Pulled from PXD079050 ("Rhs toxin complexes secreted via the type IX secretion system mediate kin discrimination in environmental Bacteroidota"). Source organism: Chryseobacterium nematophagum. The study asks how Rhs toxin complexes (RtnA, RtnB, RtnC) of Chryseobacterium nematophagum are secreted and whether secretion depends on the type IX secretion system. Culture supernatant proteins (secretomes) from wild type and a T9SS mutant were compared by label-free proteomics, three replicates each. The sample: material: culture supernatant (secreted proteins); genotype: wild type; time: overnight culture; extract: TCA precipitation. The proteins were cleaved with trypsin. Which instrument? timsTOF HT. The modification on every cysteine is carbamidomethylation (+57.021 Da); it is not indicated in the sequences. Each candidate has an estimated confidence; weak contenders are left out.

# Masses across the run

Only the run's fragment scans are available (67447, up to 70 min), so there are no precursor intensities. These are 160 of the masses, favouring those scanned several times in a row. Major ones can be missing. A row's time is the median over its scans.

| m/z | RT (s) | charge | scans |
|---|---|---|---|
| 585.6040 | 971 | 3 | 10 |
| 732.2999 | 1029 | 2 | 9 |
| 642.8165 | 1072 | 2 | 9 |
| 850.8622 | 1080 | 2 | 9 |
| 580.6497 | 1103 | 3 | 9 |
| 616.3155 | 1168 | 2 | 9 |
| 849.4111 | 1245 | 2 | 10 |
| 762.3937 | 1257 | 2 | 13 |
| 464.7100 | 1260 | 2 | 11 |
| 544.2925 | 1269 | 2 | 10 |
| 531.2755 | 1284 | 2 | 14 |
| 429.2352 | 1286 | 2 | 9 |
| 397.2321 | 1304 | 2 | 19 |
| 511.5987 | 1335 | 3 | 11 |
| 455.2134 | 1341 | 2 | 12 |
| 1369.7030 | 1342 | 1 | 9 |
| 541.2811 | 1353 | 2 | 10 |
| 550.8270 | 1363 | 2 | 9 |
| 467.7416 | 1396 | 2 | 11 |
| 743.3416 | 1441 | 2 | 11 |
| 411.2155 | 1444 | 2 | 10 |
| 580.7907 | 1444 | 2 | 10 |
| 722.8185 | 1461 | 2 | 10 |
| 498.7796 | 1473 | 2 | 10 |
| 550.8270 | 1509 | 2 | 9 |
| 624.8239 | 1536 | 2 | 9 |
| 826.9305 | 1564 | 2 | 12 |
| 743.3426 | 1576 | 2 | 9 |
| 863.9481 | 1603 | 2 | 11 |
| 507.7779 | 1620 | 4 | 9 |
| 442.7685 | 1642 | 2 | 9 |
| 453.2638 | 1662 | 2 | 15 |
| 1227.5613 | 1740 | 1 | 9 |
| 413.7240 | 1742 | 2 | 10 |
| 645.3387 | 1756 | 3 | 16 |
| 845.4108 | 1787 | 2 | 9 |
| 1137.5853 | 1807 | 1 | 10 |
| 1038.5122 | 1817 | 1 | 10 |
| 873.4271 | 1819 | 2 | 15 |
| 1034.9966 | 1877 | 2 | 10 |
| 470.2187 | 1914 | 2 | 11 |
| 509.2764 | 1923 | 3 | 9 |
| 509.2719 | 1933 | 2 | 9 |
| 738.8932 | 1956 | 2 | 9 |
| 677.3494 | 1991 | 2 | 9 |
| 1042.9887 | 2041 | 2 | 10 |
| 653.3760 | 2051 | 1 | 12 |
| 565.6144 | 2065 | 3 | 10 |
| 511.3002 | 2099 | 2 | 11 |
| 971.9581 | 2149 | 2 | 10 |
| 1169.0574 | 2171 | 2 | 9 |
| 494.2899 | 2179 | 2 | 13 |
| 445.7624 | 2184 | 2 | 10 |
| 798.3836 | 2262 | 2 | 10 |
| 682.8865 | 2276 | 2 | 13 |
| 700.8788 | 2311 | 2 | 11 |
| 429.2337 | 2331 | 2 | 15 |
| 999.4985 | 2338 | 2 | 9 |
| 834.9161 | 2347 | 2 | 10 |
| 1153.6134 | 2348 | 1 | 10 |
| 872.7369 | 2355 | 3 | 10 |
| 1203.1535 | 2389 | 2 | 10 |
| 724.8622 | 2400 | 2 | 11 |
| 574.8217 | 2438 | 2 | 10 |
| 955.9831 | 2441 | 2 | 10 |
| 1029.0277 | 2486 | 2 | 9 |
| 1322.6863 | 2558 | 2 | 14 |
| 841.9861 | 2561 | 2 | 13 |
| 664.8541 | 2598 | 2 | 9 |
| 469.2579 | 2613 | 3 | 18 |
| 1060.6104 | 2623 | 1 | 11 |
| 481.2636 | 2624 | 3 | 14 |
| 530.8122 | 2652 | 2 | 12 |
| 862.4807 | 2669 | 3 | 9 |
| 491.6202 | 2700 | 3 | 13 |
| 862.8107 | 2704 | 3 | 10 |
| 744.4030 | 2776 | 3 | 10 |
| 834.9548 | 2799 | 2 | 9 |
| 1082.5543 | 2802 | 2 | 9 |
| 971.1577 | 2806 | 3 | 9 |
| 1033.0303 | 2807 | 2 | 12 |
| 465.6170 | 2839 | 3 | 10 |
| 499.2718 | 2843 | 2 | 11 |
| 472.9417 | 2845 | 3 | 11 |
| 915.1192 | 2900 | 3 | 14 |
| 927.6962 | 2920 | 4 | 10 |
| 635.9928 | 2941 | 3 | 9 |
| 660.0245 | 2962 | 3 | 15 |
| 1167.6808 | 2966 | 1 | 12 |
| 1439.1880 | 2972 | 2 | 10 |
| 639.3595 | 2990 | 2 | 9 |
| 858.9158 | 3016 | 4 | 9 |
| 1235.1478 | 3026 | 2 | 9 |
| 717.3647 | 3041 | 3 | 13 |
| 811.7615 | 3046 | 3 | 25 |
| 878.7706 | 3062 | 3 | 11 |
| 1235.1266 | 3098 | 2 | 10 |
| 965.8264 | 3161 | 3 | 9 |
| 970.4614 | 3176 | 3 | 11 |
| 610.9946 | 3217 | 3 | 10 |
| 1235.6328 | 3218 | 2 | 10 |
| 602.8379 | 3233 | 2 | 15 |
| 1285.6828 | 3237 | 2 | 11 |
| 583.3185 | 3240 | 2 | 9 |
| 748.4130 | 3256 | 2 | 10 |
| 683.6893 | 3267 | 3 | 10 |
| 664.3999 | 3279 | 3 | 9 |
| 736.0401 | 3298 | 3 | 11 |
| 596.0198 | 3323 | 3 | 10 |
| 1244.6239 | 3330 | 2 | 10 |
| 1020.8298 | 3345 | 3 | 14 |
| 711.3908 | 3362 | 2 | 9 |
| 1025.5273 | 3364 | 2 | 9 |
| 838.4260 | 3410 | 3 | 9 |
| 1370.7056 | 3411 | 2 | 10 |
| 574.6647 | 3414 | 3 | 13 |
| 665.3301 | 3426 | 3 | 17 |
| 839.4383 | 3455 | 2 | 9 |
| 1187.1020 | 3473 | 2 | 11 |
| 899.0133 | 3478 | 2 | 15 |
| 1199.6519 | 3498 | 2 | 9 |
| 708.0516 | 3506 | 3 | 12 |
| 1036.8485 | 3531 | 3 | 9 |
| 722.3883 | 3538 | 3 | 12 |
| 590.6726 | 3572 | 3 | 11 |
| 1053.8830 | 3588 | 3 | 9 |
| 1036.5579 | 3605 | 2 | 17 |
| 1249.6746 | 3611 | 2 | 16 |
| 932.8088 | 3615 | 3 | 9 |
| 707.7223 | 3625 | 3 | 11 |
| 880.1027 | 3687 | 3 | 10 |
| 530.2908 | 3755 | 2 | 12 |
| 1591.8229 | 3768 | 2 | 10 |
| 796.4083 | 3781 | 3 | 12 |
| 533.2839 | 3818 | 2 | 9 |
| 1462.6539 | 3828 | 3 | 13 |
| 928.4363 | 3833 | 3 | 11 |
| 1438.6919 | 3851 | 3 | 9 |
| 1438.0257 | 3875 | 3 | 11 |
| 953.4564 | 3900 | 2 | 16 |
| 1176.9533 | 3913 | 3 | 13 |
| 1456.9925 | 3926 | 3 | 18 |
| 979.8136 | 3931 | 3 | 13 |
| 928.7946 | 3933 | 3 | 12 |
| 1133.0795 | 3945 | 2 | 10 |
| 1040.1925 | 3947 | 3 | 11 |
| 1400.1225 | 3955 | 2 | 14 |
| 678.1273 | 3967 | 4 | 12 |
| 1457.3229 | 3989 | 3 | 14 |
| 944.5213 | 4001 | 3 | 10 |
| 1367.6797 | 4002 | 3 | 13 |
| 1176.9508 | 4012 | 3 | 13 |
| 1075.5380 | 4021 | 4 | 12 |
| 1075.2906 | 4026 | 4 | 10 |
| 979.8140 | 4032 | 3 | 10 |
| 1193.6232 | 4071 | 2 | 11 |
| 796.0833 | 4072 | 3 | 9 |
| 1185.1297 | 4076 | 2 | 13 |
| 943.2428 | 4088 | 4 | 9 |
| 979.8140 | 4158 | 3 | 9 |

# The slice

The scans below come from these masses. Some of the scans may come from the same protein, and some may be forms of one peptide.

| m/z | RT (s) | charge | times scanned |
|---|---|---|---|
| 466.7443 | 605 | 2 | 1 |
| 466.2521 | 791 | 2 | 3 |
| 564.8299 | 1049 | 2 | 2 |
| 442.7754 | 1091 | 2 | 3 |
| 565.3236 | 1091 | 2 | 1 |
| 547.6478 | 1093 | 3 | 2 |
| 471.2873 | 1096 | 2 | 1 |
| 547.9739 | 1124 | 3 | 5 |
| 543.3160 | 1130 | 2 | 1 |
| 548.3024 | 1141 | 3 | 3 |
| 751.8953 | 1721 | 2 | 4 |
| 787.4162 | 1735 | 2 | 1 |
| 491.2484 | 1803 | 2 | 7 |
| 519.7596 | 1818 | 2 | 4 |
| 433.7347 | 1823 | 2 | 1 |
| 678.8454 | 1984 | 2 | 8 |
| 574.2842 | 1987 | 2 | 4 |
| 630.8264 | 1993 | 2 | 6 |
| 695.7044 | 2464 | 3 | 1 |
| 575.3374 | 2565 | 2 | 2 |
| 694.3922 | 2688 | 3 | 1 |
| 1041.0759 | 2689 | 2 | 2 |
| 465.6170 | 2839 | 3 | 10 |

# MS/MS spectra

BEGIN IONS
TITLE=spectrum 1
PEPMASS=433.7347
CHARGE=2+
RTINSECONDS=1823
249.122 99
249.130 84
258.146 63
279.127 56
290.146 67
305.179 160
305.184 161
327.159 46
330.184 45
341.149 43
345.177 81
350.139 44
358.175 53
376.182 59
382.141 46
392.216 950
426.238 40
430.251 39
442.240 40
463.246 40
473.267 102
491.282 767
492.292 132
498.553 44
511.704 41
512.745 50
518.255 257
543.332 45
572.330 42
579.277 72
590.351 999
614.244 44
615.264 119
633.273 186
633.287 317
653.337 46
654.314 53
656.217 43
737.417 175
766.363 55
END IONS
Best match: EFVVSSAK
Estimated probability: 99%
Source protein: T9SS C-terminal target domain-containing protein (D1632_04965, A0A3M7LFJ5)
Assignments:
249.122  a2
305.184  y3
345.177  int. VSSA
358.175  b3-H2O
376.182  b3
392.216  y4
473.267  y5-H2O
491.282  y5
572.330  y6-H2O
590.351  y6
737.417  y7

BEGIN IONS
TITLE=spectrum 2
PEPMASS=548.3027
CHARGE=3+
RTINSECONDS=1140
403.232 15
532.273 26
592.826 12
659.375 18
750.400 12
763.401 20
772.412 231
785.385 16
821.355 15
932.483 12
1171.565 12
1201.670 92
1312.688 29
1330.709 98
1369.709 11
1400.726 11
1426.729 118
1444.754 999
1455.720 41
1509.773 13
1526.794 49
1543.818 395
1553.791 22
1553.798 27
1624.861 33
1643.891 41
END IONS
Best match: VVNQ[+0.9840]IRGTNKQ[+0.9840]EVR
Estimated probability: 75%
Could also be: VVN[+0.9840]QIRGTNKQ[+0.9840]EVR (10%); VVNQ[+0.9840]IRGTN[+0.9840]KQEVR (10%)
Positional isomers that this scan does not fully resolve.
Source protein: T9SS C-terminal target domain-containing protein (D1632_04965, A0A3M7LFJ5)
Assignments for the leading candidate:
403.232  y3
532.273  y4
592.826  y10-NH3^2
763.401  y13-H2O^2
772.412  y13^2
932.483  y8
1201.670  y10
1312.688  y11-H2O
1330.709  y11
1369.709  b12
1426.729  y12-H2O
1444.754  y12
1526.794  y13-NH3
1543.818  y13

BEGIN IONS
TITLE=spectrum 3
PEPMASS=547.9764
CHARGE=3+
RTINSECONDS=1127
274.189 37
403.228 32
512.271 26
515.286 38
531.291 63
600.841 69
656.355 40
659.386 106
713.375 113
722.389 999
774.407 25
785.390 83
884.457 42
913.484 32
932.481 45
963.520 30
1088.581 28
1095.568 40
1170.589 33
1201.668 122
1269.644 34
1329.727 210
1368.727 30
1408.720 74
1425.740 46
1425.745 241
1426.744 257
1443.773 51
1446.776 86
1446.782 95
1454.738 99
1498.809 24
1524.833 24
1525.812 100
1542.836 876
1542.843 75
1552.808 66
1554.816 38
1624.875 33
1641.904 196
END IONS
Best match: VVNQIRGTN[+0.9840]KQEVR
Estimated probability: 95%
Source protein: T9SS C-terminal target domain-containing protein (D1632_04965, A0A3M7LFJ5)
Assignments:
274.189  y2
403.228  y3
531.291  y4
656.355  y11-H2O^2
659.386  y5
713.375  y12-H2O^2
722.389  y12^2
774.407  y6
932.481  y8
1088.581  y9
1201.668  y10
1329.727  y11
1368.727  b12
1425.745  y12-H2O
1426.744  y12-NH3
1443.773  y12
1524.833  y13-H2O
1525.812  y13-NH3
1542.836  y13
1641.904  precursor

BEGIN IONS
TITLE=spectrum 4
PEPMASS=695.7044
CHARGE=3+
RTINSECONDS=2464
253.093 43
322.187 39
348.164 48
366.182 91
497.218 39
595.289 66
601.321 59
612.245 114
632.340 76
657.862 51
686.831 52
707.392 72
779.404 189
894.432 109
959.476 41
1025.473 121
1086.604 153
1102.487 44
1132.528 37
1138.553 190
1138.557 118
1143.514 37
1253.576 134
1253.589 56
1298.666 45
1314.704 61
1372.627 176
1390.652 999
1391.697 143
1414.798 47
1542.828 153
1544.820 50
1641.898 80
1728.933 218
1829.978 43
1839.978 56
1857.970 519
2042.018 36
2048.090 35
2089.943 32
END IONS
Best match: NIESVEVIDGSGRVVNQ[+0.9840]IR
Estimated probability: 50%
Could also be: NIESVEVIDGSGRVVN[+0.9840]QIR (35%)
Positional isomers that this scan does not fully resolve.
Source protein: T9SS C-terminal target domain-containing protein (D1632_04965, A0A3M7LFJ5)
Assignments for the leading candidate:
601.321  y11^2
657.862  y12^2
707.392  y13^2
1086.604  y10
1542.828  y14
1641.898  y15
1728.933  y16
1857.970  y17

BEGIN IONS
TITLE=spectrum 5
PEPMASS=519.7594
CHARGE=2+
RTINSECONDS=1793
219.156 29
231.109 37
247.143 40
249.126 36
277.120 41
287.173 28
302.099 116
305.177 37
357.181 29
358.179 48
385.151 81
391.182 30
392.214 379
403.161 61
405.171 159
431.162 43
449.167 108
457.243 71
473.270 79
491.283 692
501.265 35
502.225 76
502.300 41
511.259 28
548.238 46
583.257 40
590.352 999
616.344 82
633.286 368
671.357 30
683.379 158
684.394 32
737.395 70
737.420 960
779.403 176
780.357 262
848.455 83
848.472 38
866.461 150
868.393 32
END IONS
Compared with scan 1, this peptide measures about 172.05 Da heavier. The peaks in common include that scan's y4, y5, y6 and y7. Moved by the same mass: scan 1's b3 to 548.238 (b5 here).
Best match: GDEFVVSSAK
Estimated probability: 99%
Source protein: T9SS C-terminal target domain-containing protein (D1632_04965, A0A3M7LFJ5)
Assignments:
247.143  int. FV
277.120  int. EF
287.173  y3-H2O
302.099  b3
392.214  y4
449.167  b4
473.270  y5-H2O
491.283  y5
548.238  b5
590.352  y6
737.420  y7
848.455  y8-H2O
866.461  y8

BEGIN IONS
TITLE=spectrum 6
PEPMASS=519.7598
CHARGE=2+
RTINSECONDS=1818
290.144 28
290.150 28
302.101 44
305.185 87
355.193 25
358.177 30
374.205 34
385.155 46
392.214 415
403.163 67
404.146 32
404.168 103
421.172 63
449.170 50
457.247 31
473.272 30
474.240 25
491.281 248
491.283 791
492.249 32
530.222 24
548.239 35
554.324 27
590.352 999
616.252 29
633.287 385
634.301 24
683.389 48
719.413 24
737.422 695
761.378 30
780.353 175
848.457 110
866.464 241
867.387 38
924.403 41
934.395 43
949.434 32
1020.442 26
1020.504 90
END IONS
The same precursor as scan 5 and at about the same time. Recurring here: that scan's b3, b4, b5, y4, y5, y6, y7 and y8.
Best match: GDEFVVSSAK
Estimated probability: 99%
Source protein: T9SS C-terminal target domain-containing protein (D1632_04965, A0A3M7LFJ5)
Assignments:
302.101  b3
305.185  y3
374.205  y4-H2O
392.214  y4
421.172  a4
449.170  b4
473.272  y5-H2O
491.283  y5
530.222  b5-H2O
548.239  b5
590.352  y6
719.413  y7-H2O
737.422  y7
848.457  y8-H2O
866.464  y8

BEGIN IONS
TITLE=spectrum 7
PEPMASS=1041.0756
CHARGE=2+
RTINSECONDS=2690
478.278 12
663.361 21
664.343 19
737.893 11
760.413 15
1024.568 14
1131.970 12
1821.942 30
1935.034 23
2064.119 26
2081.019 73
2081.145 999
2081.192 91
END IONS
Best match: GTNKQ[+0.9840]EVRFGIASGVYLLK
Estimated probability: 30%
Could also be: GTN[+0.9840]KQEVRFGIASGVYLLK (20%)
Positional isomers that this scan does not fully resolve.
Source protein: T9SS C-terminal target domain-containing protein (D1632_04965, A0A3M7LFJ5), if the peptide is right
Assignments for the leading candidate:
1821.942  b17
1935.034  b18
2081.145  precursor

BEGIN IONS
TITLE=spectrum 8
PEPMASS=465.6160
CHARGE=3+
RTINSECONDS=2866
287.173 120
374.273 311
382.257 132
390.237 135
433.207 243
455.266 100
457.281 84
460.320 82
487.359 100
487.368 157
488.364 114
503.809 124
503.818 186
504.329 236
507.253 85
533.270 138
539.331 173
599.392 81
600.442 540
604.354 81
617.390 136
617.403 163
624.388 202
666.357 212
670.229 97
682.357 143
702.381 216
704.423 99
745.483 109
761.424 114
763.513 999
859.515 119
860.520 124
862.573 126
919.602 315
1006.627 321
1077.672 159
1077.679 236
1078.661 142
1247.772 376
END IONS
Best match: FGIASGVYLLKVK
Estimated probability: 99%
Source protein: T9SS C-terminal target domain-containing protein (D1632_04965, A0A3M7LFJ5)
Assignments:
374.273  y3
382.257  y6^2
390.237  int. YLL
487.359  y4
503.818  y9^2
533.270  b6
539.331  y10^2
600.442  y5
624.388  y12^2
763.513  y6
862.573  y7
919.602  y8
1006.627  y9
1077.672  y10
1247.772  y12

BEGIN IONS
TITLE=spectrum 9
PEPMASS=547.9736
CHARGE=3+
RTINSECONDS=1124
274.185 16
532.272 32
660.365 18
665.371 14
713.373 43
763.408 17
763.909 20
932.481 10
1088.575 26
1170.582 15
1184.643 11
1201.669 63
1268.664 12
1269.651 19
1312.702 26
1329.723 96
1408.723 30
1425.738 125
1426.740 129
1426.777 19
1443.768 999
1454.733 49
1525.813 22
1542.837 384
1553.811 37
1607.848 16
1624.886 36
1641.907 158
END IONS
Same precursor as scan 3 and at about the same time. A modification may sit on another residue here, which would move the fragments between the two sites. The peaks in common include scan 3's y2, y8, y9, y10, y11, y12 and y13.
Best match: VVNQIRGTNKQ[+0.9840]EVR
Estimated probability: 95%
Source protein: T9SS C-terminal target domain-containing protein (D1632_04965, A0A3M7LFJ5)
Assignments:
274.185  y2
532.272  y4
660.365  y5
665.371  y11^2
763.408  y13-NH3^2
763.909  y13-NH3^2 13C
932.481  y8
1088.575  y9
1184.643  y10-NH3
1201.669  y10
1312.702  y11-NH3
1329.723  y11
1426.740  y12-NH3
1443.768  y12
1525.813  y13-NH3
1542.837  y13
1641.907  precursor

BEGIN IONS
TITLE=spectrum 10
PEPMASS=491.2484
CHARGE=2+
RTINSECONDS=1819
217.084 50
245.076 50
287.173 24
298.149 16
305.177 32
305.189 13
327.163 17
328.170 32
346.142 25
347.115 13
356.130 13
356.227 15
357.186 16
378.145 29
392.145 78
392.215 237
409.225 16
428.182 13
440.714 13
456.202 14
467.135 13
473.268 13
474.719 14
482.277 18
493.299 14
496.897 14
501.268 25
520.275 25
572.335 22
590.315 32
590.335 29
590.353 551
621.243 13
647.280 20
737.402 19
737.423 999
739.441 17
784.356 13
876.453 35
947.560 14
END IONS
Compared with scan 5, this peptide measures about 57.02 Da lighter. Recurring here: scan 5's y4, y6 and y7. Moved by the same mass: that scan's b3 to 245.076 (b2 here), b4 to 392.145 (b3 here).
Best match: DEFVVSSAK
Estimated probability: 95%
Source protein: T9SS C-terminal target domain-containing protein (D1632_04965, A0A3M7LFJ5)
Assignments:
217.084  a2
245.076  b2
287.173  y3-H2O
305.177  y3
392.145  b3
392.215  y4
473.268  y5-H2O
572.335  y6-H2O
590.353  y6
737.423  y7

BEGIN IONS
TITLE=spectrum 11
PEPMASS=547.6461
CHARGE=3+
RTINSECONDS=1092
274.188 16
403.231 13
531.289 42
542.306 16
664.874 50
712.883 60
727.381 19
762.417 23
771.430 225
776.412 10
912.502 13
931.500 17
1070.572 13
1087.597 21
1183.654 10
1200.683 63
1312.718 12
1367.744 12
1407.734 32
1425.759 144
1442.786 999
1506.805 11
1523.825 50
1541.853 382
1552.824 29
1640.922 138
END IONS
Against scan 9, the neutral mass is about 0.98 Da lighter. Recurring here: scan 9's y2. Shifted by that mass, divided by the ion's charge: that scan's y4 to 531.289, y8 to 931.500, y9 to 1087.597, y10 to 1200.683, y11^2 to 664.874.
Best match: VVNQIRGTNKQEVR
Estimated probability: 99%
Source protein: T9SS C-terminal target domain-containing protein (D1632_04965, A0A3M7LFJ5)
Assignments:
274.188  y2
403.231  y3
531.289  y4
664.874  y11^2
771.430  y13^2
931.500  y8
1070.572  y9-NH3
1087.597  y9
1183.654  y10-NH3
1200.683  y10
1367.744  b12
1425.759  y12-NH3
1442.786  y12
1541.853  y13
1640.922  precursor

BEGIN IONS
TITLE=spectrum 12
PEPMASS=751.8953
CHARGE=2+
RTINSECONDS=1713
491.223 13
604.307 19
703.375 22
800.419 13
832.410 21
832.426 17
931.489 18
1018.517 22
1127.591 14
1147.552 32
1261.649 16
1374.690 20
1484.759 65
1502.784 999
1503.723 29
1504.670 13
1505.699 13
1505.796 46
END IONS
Best match: KNIESVEVIDGSGR
Estimated probability: 90%
Source protein: T9SS C-terminal target domain-containing protein (D1632_04965, A0A3M7LFJ5)
Assignments:
491.223  y5
604.307  y6
703.375  y7
800.419  b7
832.410  y8
931.489  y9
1018.517  y10
1127.591  b10
1147.552  y11
1374.690  y13
1502.784  precursor

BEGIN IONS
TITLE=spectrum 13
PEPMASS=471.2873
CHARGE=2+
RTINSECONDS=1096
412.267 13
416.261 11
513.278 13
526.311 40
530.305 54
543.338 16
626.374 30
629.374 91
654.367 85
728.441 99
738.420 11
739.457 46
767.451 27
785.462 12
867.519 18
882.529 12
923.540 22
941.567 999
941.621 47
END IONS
Best match: GRVVNQIR
Estimated probability: 99%
Source protein: T9SS C-terminal target domain-containing protein (D1632_04965, A0A3M7LFJ5)
Assignments:
412.267  b4
416.261  y3
513.278  y4-NH3
526.311  b5
530.305  y4
626.374  a6
629.374  y5
654.367  b6
728.441  y6
739.457  a7
767.451  b7
867.519  y7-NH3
941.567  precursor

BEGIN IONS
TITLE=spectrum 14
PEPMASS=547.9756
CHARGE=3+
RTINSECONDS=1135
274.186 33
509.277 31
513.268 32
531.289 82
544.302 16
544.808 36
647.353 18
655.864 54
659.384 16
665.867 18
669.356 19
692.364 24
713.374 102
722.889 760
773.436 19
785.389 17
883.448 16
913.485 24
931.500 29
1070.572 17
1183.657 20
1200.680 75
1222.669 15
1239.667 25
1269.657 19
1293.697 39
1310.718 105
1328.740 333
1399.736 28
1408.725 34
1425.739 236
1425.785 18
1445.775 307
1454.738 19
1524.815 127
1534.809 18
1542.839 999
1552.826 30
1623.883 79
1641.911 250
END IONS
Best match: VVN[+0.9840]QIRGTNKQEVR
Estimated probability: 45%
Could also be: VVNQIRGTNKQEVR isolated at M+1 (40%); VVNQ[+0.9840]IRGTNKQEVR (5%)
Source protein: T9SS C-terminal target domain-containing protein (D1632_04965, A0A3M7LFJ5)
Assignments for the leading candidate:
274.186  y2
531.289  y4
544.302  y9^2
655.864  y11-H2O^2
659.384  y5
713.374  y12-H2O^2
773.436  y6
913.485  y8-H2O
931.500  y8
1070.572  y9-NH3
1183.657  y10-NH3
1200.680  y10
1239.667  b11
1310.718  y11-H2O
1328.740  y11
1524.815  y13-H2O
1542.839  y13
1641.911  precursor

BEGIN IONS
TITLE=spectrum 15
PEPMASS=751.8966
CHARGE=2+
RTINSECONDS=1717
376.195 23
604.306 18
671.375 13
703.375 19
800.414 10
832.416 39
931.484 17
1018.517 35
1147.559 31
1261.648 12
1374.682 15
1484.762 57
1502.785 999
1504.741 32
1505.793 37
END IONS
The same precursor as scan 12 and at about the same time. Shared peaks include that scan's b7, y6, y7, y8, y9, y10, y11 and y13.
Best match: KNIESVEVIDGSGR
Estimated probability: 99%
Source protein: T9SS C-terminal target domain-containing protein (D1632_04965, A0A3M7LFJ5)
Assignments:
376.195  y4
604.306  y6
671.375  b6
703.375  y7
800.414  b7
832.416  y8
931.484  y9
1018.517  y10
1147.559  y11
1374.682  y13
1502.785  precursor

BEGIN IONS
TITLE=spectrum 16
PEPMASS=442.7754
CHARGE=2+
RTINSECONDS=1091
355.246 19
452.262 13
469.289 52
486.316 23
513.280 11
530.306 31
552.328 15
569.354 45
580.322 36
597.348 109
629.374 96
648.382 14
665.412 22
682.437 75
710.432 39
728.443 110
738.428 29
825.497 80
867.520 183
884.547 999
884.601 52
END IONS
Against scan 13, the neutral mass is about 57.02 Da lighter. Recurring here: scan 13's y4, y5 and y6. Moved by the same mass: that scan's b4 to 355.246 (b3 here), b5 to 469.289 (b4 here), b6 to 597.348 (b5 here), b7 to 710.432 (b6 here).
Best match: RVVNQIR
Estimated probability: 99%
Source protein: T9SS C-terminal target domain-containing protein (D1632_04965, A0A3M7LFJ5)
Assignments:
355.246  b3
452.262  b4-NH3
469.289  b4
513.280  y4-NH3
530.306  y4
569.354  a5
580.322  b5-NH3
597.348  b5
629.374  y5
682.437  a6
710.432  b6
728.443  y6
884.547  precursor

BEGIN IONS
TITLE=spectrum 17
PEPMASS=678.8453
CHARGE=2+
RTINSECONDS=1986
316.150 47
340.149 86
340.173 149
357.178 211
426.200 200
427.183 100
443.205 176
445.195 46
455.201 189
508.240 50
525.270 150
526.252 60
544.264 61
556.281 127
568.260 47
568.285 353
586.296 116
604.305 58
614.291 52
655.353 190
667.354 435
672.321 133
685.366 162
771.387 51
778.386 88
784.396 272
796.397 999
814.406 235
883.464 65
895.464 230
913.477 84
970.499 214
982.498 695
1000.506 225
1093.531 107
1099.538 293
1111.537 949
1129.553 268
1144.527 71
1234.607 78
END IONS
Best match: NIESVEVIDGS[-18.0106]GR
Estimated probability: 55%
Could also be: NIESVEVID[-18.0106]GSGR (30%)
Positional isomers that this scan does not fully resolve.
Source protein: T9SS C-terminal target domain-containing protein (D1632_04965, A0A3M7LFJ5)
Assignments for the leading candidate:
316.150  int. ESV
340.149  b3-NH3
340.173  y4-H2O
357.178  b3
426.200  b4-H2O
427.183  b4-NH3
445.195  int. ESVE
455.201  y5-H2O
525.270  b5-H2O
526.252  b5-NH3
568.285  y6-H2O
586.296  y6
667.354  y7-H2O
672.321  b6
685.366  y7
771.387  b7
796.397  y8-H2O
814.406  y8
895.464  y9-H2O
913.477  y9
982.498  y10-H2O
1000.506  y10
1111.537  y11-H2O
1129.553  y11

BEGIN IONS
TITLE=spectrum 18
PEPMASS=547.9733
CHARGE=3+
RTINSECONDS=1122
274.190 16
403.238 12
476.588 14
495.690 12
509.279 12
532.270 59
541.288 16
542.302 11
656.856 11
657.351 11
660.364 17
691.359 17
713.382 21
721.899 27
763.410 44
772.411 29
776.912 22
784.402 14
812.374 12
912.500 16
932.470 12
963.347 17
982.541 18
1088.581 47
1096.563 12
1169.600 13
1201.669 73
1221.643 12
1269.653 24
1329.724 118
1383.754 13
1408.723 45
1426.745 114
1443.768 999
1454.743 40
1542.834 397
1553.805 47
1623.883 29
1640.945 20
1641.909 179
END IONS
Same precursor as scan 9 and at about the same time. Recurring here: that scan's y4, y5, y8, y9, y10, y11, y12 and y13.
Best match: VVNQIRGTNKQ[+0.9840]EVR
Estimated probability: 98%
Source protein: T9SS C-terminal target domain-containing protein (D1632_04965, A0A3M7LFJ5)
Assignments:
274.190  y2
403.238  y3
532.270  y4
542.302  precursor-NH3^3
656.856  y11-NH3^2
660.364  y5
713.382  y12-H2O^2
763.410  y13-NH3^2
932.470  y8
982.541  b9
1088.581  y9
1201.669  y10
1329.724  y11
1426.745  y12-NH3
1443.768  y12
1542.834  y13
1641.909  precursor

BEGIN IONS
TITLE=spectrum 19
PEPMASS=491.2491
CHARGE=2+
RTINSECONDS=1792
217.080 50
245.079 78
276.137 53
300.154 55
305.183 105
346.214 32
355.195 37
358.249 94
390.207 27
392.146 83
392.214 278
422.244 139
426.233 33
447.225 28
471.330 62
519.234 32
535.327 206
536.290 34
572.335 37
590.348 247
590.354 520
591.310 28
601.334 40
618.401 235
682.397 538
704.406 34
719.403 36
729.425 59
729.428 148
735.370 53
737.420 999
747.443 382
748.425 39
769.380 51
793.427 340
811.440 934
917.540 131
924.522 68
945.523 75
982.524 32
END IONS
The same precursor as scan 10 and at about the same time. Recurring here: scan 10's b2, b3, y3, y4, y6 and y7.
Best match: DEFVVSSAK
Estimated probability: 95%
Source protein: T9SS C-terminal target domain-containing protein (D1632_04965, A0A3M7LFJ5)
Assignments:
217.080  a2
245.079  b2
305.183  y3
346.214  int. FVV
392.146  b3
392.214  y4
572.335  y6-H2O
590.348  y6
719.403  y7-H2O
737.420  y7

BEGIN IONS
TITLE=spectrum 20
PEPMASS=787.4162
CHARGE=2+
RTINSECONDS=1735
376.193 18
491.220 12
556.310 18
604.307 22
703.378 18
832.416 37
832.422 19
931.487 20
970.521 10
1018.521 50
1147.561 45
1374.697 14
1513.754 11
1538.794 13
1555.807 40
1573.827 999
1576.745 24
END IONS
Against scan 15, this peptide measures about 71.04 Da heavier. The peaks in common include that scan's y4, y6, y7, y8, y9, y10, y11 and y13.
Best match: AKNIESVEVIDGSGR
Estimated probability: 99%
Source protein: T9SS C-terminal target domain-containing protein (D1632_04965, A0A3M7LFJ5)
Assignments:
376.193  y4
491.220  y5
556.310  b5
604.307  y6
703.378  y7
832.416  y8
931.487  y9
970.521  b9
1018.521  y10
1147.561  y11
1374.697  y13
1573.827  precursor

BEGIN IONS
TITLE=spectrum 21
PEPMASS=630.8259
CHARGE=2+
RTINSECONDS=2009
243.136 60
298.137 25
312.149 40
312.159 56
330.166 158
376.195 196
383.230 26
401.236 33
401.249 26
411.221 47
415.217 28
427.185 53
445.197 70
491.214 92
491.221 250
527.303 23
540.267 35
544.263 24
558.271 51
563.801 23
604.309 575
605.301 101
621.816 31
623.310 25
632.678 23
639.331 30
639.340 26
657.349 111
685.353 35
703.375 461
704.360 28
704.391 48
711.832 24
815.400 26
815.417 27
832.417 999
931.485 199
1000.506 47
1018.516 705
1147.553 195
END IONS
Compared with scan 12, the neutral mass is about 242.14 Da lighter. Shared peaks include scan 12's y5, y6, y7, y8, y9, y10 and y11. Shifted by that mass: scan 12's b7 to 558.271 (b5 here).
Best match: IESVEVIDGSGR
Estimated probability: 99%
Source protein: T9SS C-terminal target domain-containing protein (D1632_04965, A0A3M7LFJ5)
Assignments:
243.136  b2
312.159  b3-H2O
330.166  b3
376.195  y4
411.221  b4-H2O
415.217  int. SVEV
445.197  int. ESVE
491.221  y5
540.267  b5-H2O
558.271  b5
604.309  y6
621.816  precursor-H2O^2
639.331  b6-H2O
657.349  b6
703.375  y7
815.400  y8-NH3
832.417  y8
931.485  y9
1000.506  y10-H2O
1018.516  y10
1147.553  y11

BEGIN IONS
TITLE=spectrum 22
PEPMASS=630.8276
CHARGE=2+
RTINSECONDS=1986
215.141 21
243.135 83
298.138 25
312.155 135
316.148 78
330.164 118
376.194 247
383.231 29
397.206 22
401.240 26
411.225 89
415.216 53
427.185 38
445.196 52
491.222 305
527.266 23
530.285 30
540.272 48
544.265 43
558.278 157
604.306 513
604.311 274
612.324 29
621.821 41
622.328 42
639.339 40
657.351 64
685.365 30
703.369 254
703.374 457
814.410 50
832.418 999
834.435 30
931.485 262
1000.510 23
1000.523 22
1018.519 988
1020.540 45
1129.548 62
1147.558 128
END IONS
Same precursor as scan 21 and at about the same time. Recurring here: scan 21's y4, y5, y6, y7, y8, y9, y10 and y11.
Best match: IESVEVIDGSGR
Estimated probability: 99%
Source protein: T9SS C-terminal target domain-containing protein (D1632_04965, A0A3M7LFJ5)
Assignments:
215.141  a2
243.135  b2
312.155  b3-H2O
330.164  b3
376.194  y4
411.225  b4-H2O
445.196  int. ESVE
491.222  y5
530.285  a5
540.272  b5-H2O
558.278  b5
604.306  y6
621.821  precursor-H2O^2
622.328  precursor-H2O^2 13C
639.339  b6-H2O
657.351  b6
685.365  y7-H2O
703.374  y7
814.410  y8-H2O
832.418  y8
931.485  y9
1000.510  y10-H2O
1018.519  y10
1129.548  y11-H2O
1147.558  y11

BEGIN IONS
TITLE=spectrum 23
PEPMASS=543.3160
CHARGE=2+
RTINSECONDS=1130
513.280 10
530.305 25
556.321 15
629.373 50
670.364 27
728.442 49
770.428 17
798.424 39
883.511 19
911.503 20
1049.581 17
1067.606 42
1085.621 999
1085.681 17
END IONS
Compared with scan 13, this peptide measures about 144.06 Da heavier. Recurring here: that scan's y4, y5 and y6. Moved by the same mass: that scan's b4 to 556.321 (b6 here), b5 to 670.364 (b7 here), b6 to 798.424 (b8 here), b7 to 911.503 (b9 here).
Best match: GSGRVVNQIR
Estimated probability: 99%
Source protein: T9SS C-terminal target domain-containing protein (D1632_04965, A0A3M7LFJ5)
Assignments:
513.280  y4-NH3
530.305  y4
556.321  b6
629.373  y5
670.364  b7
728.442  y6
770.428  a8
798.424  b8
883.511  a9
911.503  b9
1085.621  precursor

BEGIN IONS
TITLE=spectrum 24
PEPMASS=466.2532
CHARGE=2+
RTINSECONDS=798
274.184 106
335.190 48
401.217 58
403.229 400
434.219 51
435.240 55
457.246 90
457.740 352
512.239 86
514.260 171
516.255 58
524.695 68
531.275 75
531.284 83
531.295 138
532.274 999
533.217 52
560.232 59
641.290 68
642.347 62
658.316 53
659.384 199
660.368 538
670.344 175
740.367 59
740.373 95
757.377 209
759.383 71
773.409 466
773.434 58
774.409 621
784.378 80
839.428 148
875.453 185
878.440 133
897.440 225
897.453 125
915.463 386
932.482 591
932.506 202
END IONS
Against scan 11, the neutral mass is about 709.42 Da lighter. Recurring here: scan 11's y2, y3 and y4. Shifted by that mass: that scan's b12 to 658.316 (b6 here).
Best match: GTNKQEVR
Estimated probability: 99%
Source protein: T9SS C-terminal target domain-containing protein (D1632_04965, A0A3M7LFJ5)
Assignments:
274.184  y2
401.217  b4
403.229  y3
457.246  precursor-H2O^2
457.740  precursor-NH3^2
512.239  b5-NH3
514.260  y4-NH3
531.284  y4
641.290  b6-NH3
642.347  y5-NH3
658.316  b6
659.384  y5
740.367  b7-NH3
757.377  b7
773.434  y6

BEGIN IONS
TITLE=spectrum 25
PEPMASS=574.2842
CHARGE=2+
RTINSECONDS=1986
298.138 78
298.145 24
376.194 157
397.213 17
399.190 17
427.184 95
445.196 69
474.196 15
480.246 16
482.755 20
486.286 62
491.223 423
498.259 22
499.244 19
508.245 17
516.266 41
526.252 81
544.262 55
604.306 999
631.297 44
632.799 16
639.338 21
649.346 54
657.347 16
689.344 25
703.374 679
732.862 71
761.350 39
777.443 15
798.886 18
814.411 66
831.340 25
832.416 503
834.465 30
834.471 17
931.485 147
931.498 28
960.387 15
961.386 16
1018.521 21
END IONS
Relative to scan 21, the neutral mass is about 113.08 Da lighter. Recurring here: that scan's y4, y5, y6, y7, y8, y9 and y10. Moved by the same mass: scan 21's b5 to 445.196 (b4 here), b6 to 544.262 (b5 here).
Best match: ESVEVIDGSGR
Estimated probability: 99%
Source protein: T9SS C-terminal target domain-containing protein (D1632_04965, A0A3M7LFJ5)
Assignments:
298.138  b3-H2O
376.194  y4
427.184  b4-H2O
445.196  b4
474.196  y5-NH3
491.223  y5
516.266  a5
526.252  b5-H2O
544.262  b5
604.306  y6
639.338  b6-H2O
657.347  b6
703.374  y7
814.411  y8-H2O
832.416  y8
931.485  y9
1018.521  y10

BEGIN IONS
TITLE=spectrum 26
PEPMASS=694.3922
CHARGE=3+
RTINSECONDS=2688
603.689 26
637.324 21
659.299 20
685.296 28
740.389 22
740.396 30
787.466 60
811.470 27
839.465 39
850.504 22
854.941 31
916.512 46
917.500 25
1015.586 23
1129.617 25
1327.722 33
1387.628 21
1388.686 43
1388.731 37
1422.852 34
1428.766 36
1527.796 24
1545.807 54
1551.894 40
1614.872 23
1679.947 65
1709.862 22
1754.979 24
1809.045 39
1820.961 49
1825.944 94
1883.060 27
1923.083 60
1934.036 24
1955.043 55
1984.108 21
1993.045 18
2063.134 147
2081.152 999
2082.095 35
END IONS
Best match: GTN[+0.9840]KQEVRFGIASGVYLLK
Estimated probability: 50%
Could also be: GTNKQEVRFGIASGVYLLK isolated at M+1 (20%); GTNKQ[+0.9840]EVRFGIASGVYLLK (10%)
Source protein: T9SS C-terminal target domain-containing protein (D1632_04965, A0A3M7LFJ5), if the peptide is right
Assignments for the leading candidate:
659.299  b6
850.504  y8
854.941  b16^2
1422.852  y13
1527.796  b15-H2O
1545.807  b15
1551.894  y14
1679.947  y15
1923.083  y17
2081.152  precursor

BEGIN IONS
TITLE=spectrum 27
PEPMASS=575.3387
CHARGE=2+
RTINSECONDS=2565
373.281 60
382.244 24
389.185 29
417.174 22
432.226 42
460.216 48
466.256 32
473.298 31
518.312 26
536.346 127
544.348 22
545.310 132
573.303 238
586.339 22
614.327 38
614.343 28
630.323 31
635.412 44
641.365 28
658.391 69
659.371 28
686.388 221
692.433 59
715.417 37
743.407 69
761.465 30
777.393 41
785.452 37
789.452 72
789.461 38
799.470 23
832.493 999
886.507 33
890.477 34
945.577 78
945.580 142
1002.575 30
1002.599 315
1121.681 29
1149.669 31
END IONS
Best match: FGIAS[-18.0106]GVYLLK
Estimated probability: 90%
Source protein: T9SS C-terminal target domain-containing protein (D1632_04965, A0A3M7LFJ5)
Assignments:
373.281  y3
536.346  y4
614.327  b7
635.412  y5
692.433  y6
777.393  b8
832.493  y8
890.477  b9
945.577  y9
1002.599  y10
1149.669  precursor

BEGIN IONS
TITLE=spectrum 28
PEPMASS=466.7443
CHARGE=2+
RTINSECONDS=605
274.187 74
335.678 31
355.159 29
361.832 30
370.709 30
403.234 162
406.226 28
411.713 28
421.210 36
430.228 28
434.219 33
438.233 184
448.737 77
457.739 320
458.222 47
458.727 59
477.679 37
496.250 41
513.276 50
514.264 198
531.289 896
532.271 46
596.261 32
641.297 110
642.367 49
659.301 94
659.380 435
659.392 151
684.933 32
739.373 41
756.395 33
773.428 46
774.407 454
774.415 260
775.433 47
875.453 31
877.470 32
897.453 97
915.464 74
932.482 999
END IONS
Against scan 24, the neutral mass is about 0.98 Da heavier. The peaks in common include that scan's y2, y3, y4 and y5. Moved by the same mass: scan 24's b6 to 659.301, y6 to 774.407.
Best match: GTN[+0.9840]KQEVR
Estimated probability: 95%
Source protein: T9SS C-terminal target domain-containing protein (D1632_04965, A0A3M7LFJ5)
Assignments:
274.187  y2
403.234  y3
438.233  y7^2
457.739  precursor-H2O^2
458.222  precursor-NH3^2
513.276  y4-H2O
514.264  y4-NH3
531.289  y4
641.297  b6-H2O
642.367  y5-NH3
659.301  b6
659.380  y5
756.395  y6-H2O
774.407  y6
875.453  y7
932.482  precursor

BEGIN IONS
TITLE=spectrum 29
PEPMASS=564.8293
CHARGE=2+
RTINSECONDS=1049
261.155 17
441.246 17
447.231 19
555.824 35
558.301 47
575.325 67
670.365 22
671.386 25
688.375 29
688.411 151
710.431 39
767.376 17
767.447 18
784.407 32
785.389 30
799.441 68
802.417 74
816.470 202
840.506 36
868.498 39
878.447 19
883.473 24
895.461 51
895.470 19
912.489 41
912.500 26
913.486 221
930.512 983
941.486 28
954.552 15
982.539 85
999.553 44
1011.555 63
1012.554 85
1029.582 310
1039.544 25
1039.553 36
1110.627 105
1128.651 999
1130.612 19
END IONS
Against scan 11, the neutral mass is about 512.27 Da lighter. Moved by the same mass: that scan's y9 to 575.325 (y5 here), y10 to 688.411 (y6 here), y12 to 930.512 (y8 here), y13 to 1029.582 (y9 here).
Best match: VVNQIRGTNK
Estimated probability: 99%
Source protein: T9SS C-terminal target domain-containing protein (D1632_04965, A0A3M7LFJ5)
Assignments:
261.155  y2
441.246  b4
555.824  precursor-H2O^2
558.301  y5-NH3
575.325  y5
671.386  y6-NH3
688.411  y6
710.431  b6
767.447  b7
799.441  y7-NH3
816.470  y7
840.506  a8
868.498  b8
912.500  y8-H2O
913.486  y8-NH3
930.512  y8
954.552  a9
982.539  b9
1012.554  y9-NH3
1029.582  y9
1128.651  precursor

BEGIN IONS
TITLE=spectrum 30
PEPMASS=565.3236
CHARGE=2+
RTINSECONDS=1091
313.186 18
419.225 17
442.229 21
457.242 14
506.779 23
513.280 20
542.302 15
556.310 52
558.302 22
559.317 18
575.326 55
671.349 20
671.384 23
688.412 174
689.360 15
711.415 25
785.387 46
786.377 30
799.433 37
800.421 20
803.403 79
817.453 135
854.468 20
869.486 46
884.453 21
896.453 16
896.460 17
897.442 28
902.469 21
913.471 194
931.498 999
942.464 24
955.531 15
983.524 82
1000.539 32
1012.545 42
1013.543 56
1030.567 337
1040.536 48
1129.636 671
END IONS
Against scan 29, this peptide measures about 0.99 Da heavier. Recurring here: scan 29's y5 and y6. Shifted by that mass: scan 29's b4 to 442.229, b6 to 711.415, b8 to 869.486, b9 to 983.524, y7 to 817.453.
Best match: VVNQ[+0.9840]IRGTNK
Estimated probability: 99%
Source protein: T9SS C-terminal target domain-containing protein (D1632_04965, A0A3M7LFJ5)
Assignments:
313.186  b3
419.225  y4
442.229  b4
457.242  y8-H2O^2
506.779  y9-H2O^2
513.280  int. NQ[+0.9840]IR
556.310  precursor-H2O^2
558.302  y5-NH3
575.326  y5
671.384  y6-NH3
688.412  y6
711.415  b6
799.433  y7-H2O
800.421  y7-NH3
817.453  y7
869.486  b8
931.498  y8
955.531  a9
983.524  b9
1012.545  y9-H2O
1013.543  y9-NH3
1030.567  y9
1129.636  precursor

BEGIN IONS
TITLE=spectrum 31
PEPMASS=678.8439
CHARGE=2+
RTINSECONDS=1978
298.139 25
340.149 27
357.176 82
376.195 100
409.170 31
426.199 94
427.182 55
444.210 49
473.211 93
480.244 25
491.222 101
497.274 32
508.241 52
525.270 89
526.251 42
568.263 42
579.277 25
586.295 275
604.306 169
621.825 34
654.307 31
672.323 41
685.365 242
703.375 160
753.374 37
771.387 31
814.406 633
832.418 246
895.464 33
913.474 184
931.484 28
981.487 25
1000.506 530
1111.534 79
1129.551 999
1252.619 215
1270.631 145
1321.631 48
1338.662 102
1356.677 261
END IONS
Best match: NIESVEVID[-18.0106]GSGR
Estimated probability: 70%
Could also be: NIESVE[-18.0106]VIDGSGR (10%)
Positional isomers that this scan does not fully resolve.
Source protein: T9SS C-terminal target domain-containing protein (D1632_04965, A0A3M7LFJ5), if the peptide is right
Assignments for the leading candidate:
340.149  b3-NH3
357.176  b3
376.195  y4
426.199  b4-H2O
427.182  b4-NH3
444.210  b4
473.211  y5
525.270  b5-H2O
526.251  b5-NH3
586.295  y6
621.825  y12^2
654.307  b6-H2O
672.323  b6
685.365  y7
753.374  b7-H2O
771.387  b7
814.406  y8
895.464  y9-H2O
913.474  y9
981.487  b9
1000.506  y10
1111.534  y11-H2O
1129.551  y11
1356.677  precursor

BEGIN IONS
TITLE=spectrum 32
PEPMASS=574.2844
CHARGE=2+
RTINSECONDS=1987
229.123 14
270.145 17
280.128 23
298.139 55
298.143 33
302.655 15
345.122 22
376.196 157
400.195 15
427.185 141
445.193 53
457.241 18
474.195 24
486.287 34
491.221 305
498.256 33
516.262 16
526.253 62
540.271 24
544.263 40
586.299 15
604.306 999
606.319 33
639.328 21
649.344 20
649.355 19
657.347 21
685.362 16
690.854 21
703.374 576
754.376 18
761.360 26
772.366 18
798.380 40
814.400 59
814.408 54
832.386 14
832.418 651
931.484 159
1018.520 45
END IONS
The same precursor as scan 25 and at about the same time. Recurring here: that scan's b6, y4, y5, y6, y7, y8, y9 and y10.
Best match: ESVEVIDGSGR
Estimated probability: 99%
Source protein: T9SS C-terminal target domain-containing protein (D1632_04965, A0A3M7LFJ5)
Assignments:
298.139  b3-H2O
302.655  y6^2
376.196  y4
427.185  b4-H2O
445.193  b4
457.241  y9-H2O^2
474.195  y5-NH3
491.221  y5
526.253  b5-H2O
544.263  b5
586.299  y6-H2O
604.306  y6
657.347  b6
685.362  y7-H2O
703.374  y7
772.366  b7
814.408  y8-H2O
832.418  y8
931.484  y9
1018.520  y10

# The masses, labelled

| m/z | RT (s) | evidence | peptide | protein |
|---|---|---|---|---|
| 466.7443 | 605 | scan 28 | GTN[+0.9840]KQEVR | T9SS C-terminal target domain-containing protein (A0A3M7LFJ5) |
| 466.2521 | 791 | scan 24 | GTNKQEVR | T9SS C-terminal target domain-containing protein (A0A3M7LFJ5) |
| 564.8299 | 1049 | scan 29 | VVNQIRGTNK | T9SS C-terminal target domain-containing protein (A0A3M7LFJ5) |
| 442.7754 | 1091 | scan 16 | RVVNQIR | T9SS C-terminal target domain-containing protein (A0A3M7LFJ5) |
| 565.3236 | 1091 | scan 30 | VVNQ[+0.9840]IRGTNK | T9SS C-terminal target domain-containing protein (A0A3M7LFJ5) |
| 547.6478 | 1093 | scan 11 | VVNQIRGTNKQEVR | T9SS C-terminal target domain-containing protein (A0A3M7LFJ5) |
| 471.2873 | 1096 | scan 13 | GRVVNQIR | T9SS C-terminal target domain-containing protein (A0A3M7LFJ5) |
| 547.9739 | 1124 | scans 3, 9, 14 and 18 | VVNQIRGTNKQ[+0.9840]EVR | T9SS C-terminal target domain-containing protein (A0A3M7LFJ5) |
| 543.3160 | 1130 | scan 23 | GSGRVVNQIR | T9SS C-terminal target domain-containing protein (A0A3M7LFJ5) |
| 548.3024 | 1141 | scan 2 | VVNQ[+0.9840]IRGTNKQ[+0.9840]EVR (site uncertain) | T9SS C-terminal target domain-containing protein (A0A3M7LFJ5) |
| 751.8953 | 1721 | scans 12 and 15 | KNIESVEVIDGSGR | T9SS C-terminal target domain-containing protein (A0A3M7LFJ5) |
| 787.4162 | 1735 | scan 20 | AKNIESVEVIDGSGR | T9SS C-terminal target domain-containing protein (A0A3M7LFJ5) |
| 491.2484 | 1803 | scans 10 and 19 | DEFVVSSAK | T9SS C-terminal target domain-containing protein (A0A3M7LFJ5) |
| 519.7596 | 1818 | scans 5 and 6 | GDEFVVSSAK | T9SS C-terminal target domain-containing protein (A0A3M7LFJ5) |
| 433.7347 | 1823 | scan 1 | EFVVSSAK | T9SS C-terminal target domain-containing protein (A0A3M7LFJ5) |
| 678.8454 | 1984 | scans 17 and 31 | NIESVEVID[-18.0106]GSGR (uncertain) | T9SS C-terminal target domain-containing protein (A0A3M7LFJ5), if the peptide is right |
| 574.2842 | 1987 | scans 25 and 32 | ESVEVIDGSGR | T9SS C-terminal target domain-containing protein (A0A3M7LFJ5) |
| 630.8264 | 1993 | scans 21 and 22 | IESVEVIDGSGR | T9SS C-terminal target domain-containing protein (A0A3M7LFJ5) |
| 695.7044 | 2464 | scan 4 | NIESVEVIDGSGRVVNQ[+0.9840]IR (site uncertain) | T9SS C-terminal target domain-containing protein (A0A3M7LFJ5) |
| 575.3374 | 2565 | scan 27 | FGIAS[-18.0106]GVYLLK | T9SS C-terminal target domain-containing protein (A0A3M7LFJ5) |
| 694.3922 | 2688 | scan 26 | GTN[+0.9840]KQEVRFGIASGVYLLK (uncertain) | T9SS C-terminal target domain-containing protein (A0A3M7LFJ5), if the peptide is right |
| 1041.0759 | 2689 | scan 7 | GTNKQ[+0.9840]EVRFGIASGVYLLK (only a guess) | T9SS C-terminal target domain-containing protein (A0A3M7LFJ5), if the peptide is right |
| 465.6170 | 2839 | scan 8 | FGIASGVYLLKVK | T9SS C-terminal target domain-containing protein (A0A3M7LFJ5) |

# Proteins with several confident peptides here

- Scans 1, 2, 3, 4, 5, 6, 8, 9, 10, 11, 12, 13, 14, 15, 16, 17, 18, 19, 20, 21, 22, 23, 24, 25, 27, 28, 29, 30 and 32: 17 peptides of T9SS C-terminal target domain-containing protein (D1632_04965, A0A3M7LFJ5). These scans cover residues 745-794 of its 806 residues. Scans 7, 26 and 31 may belong here too.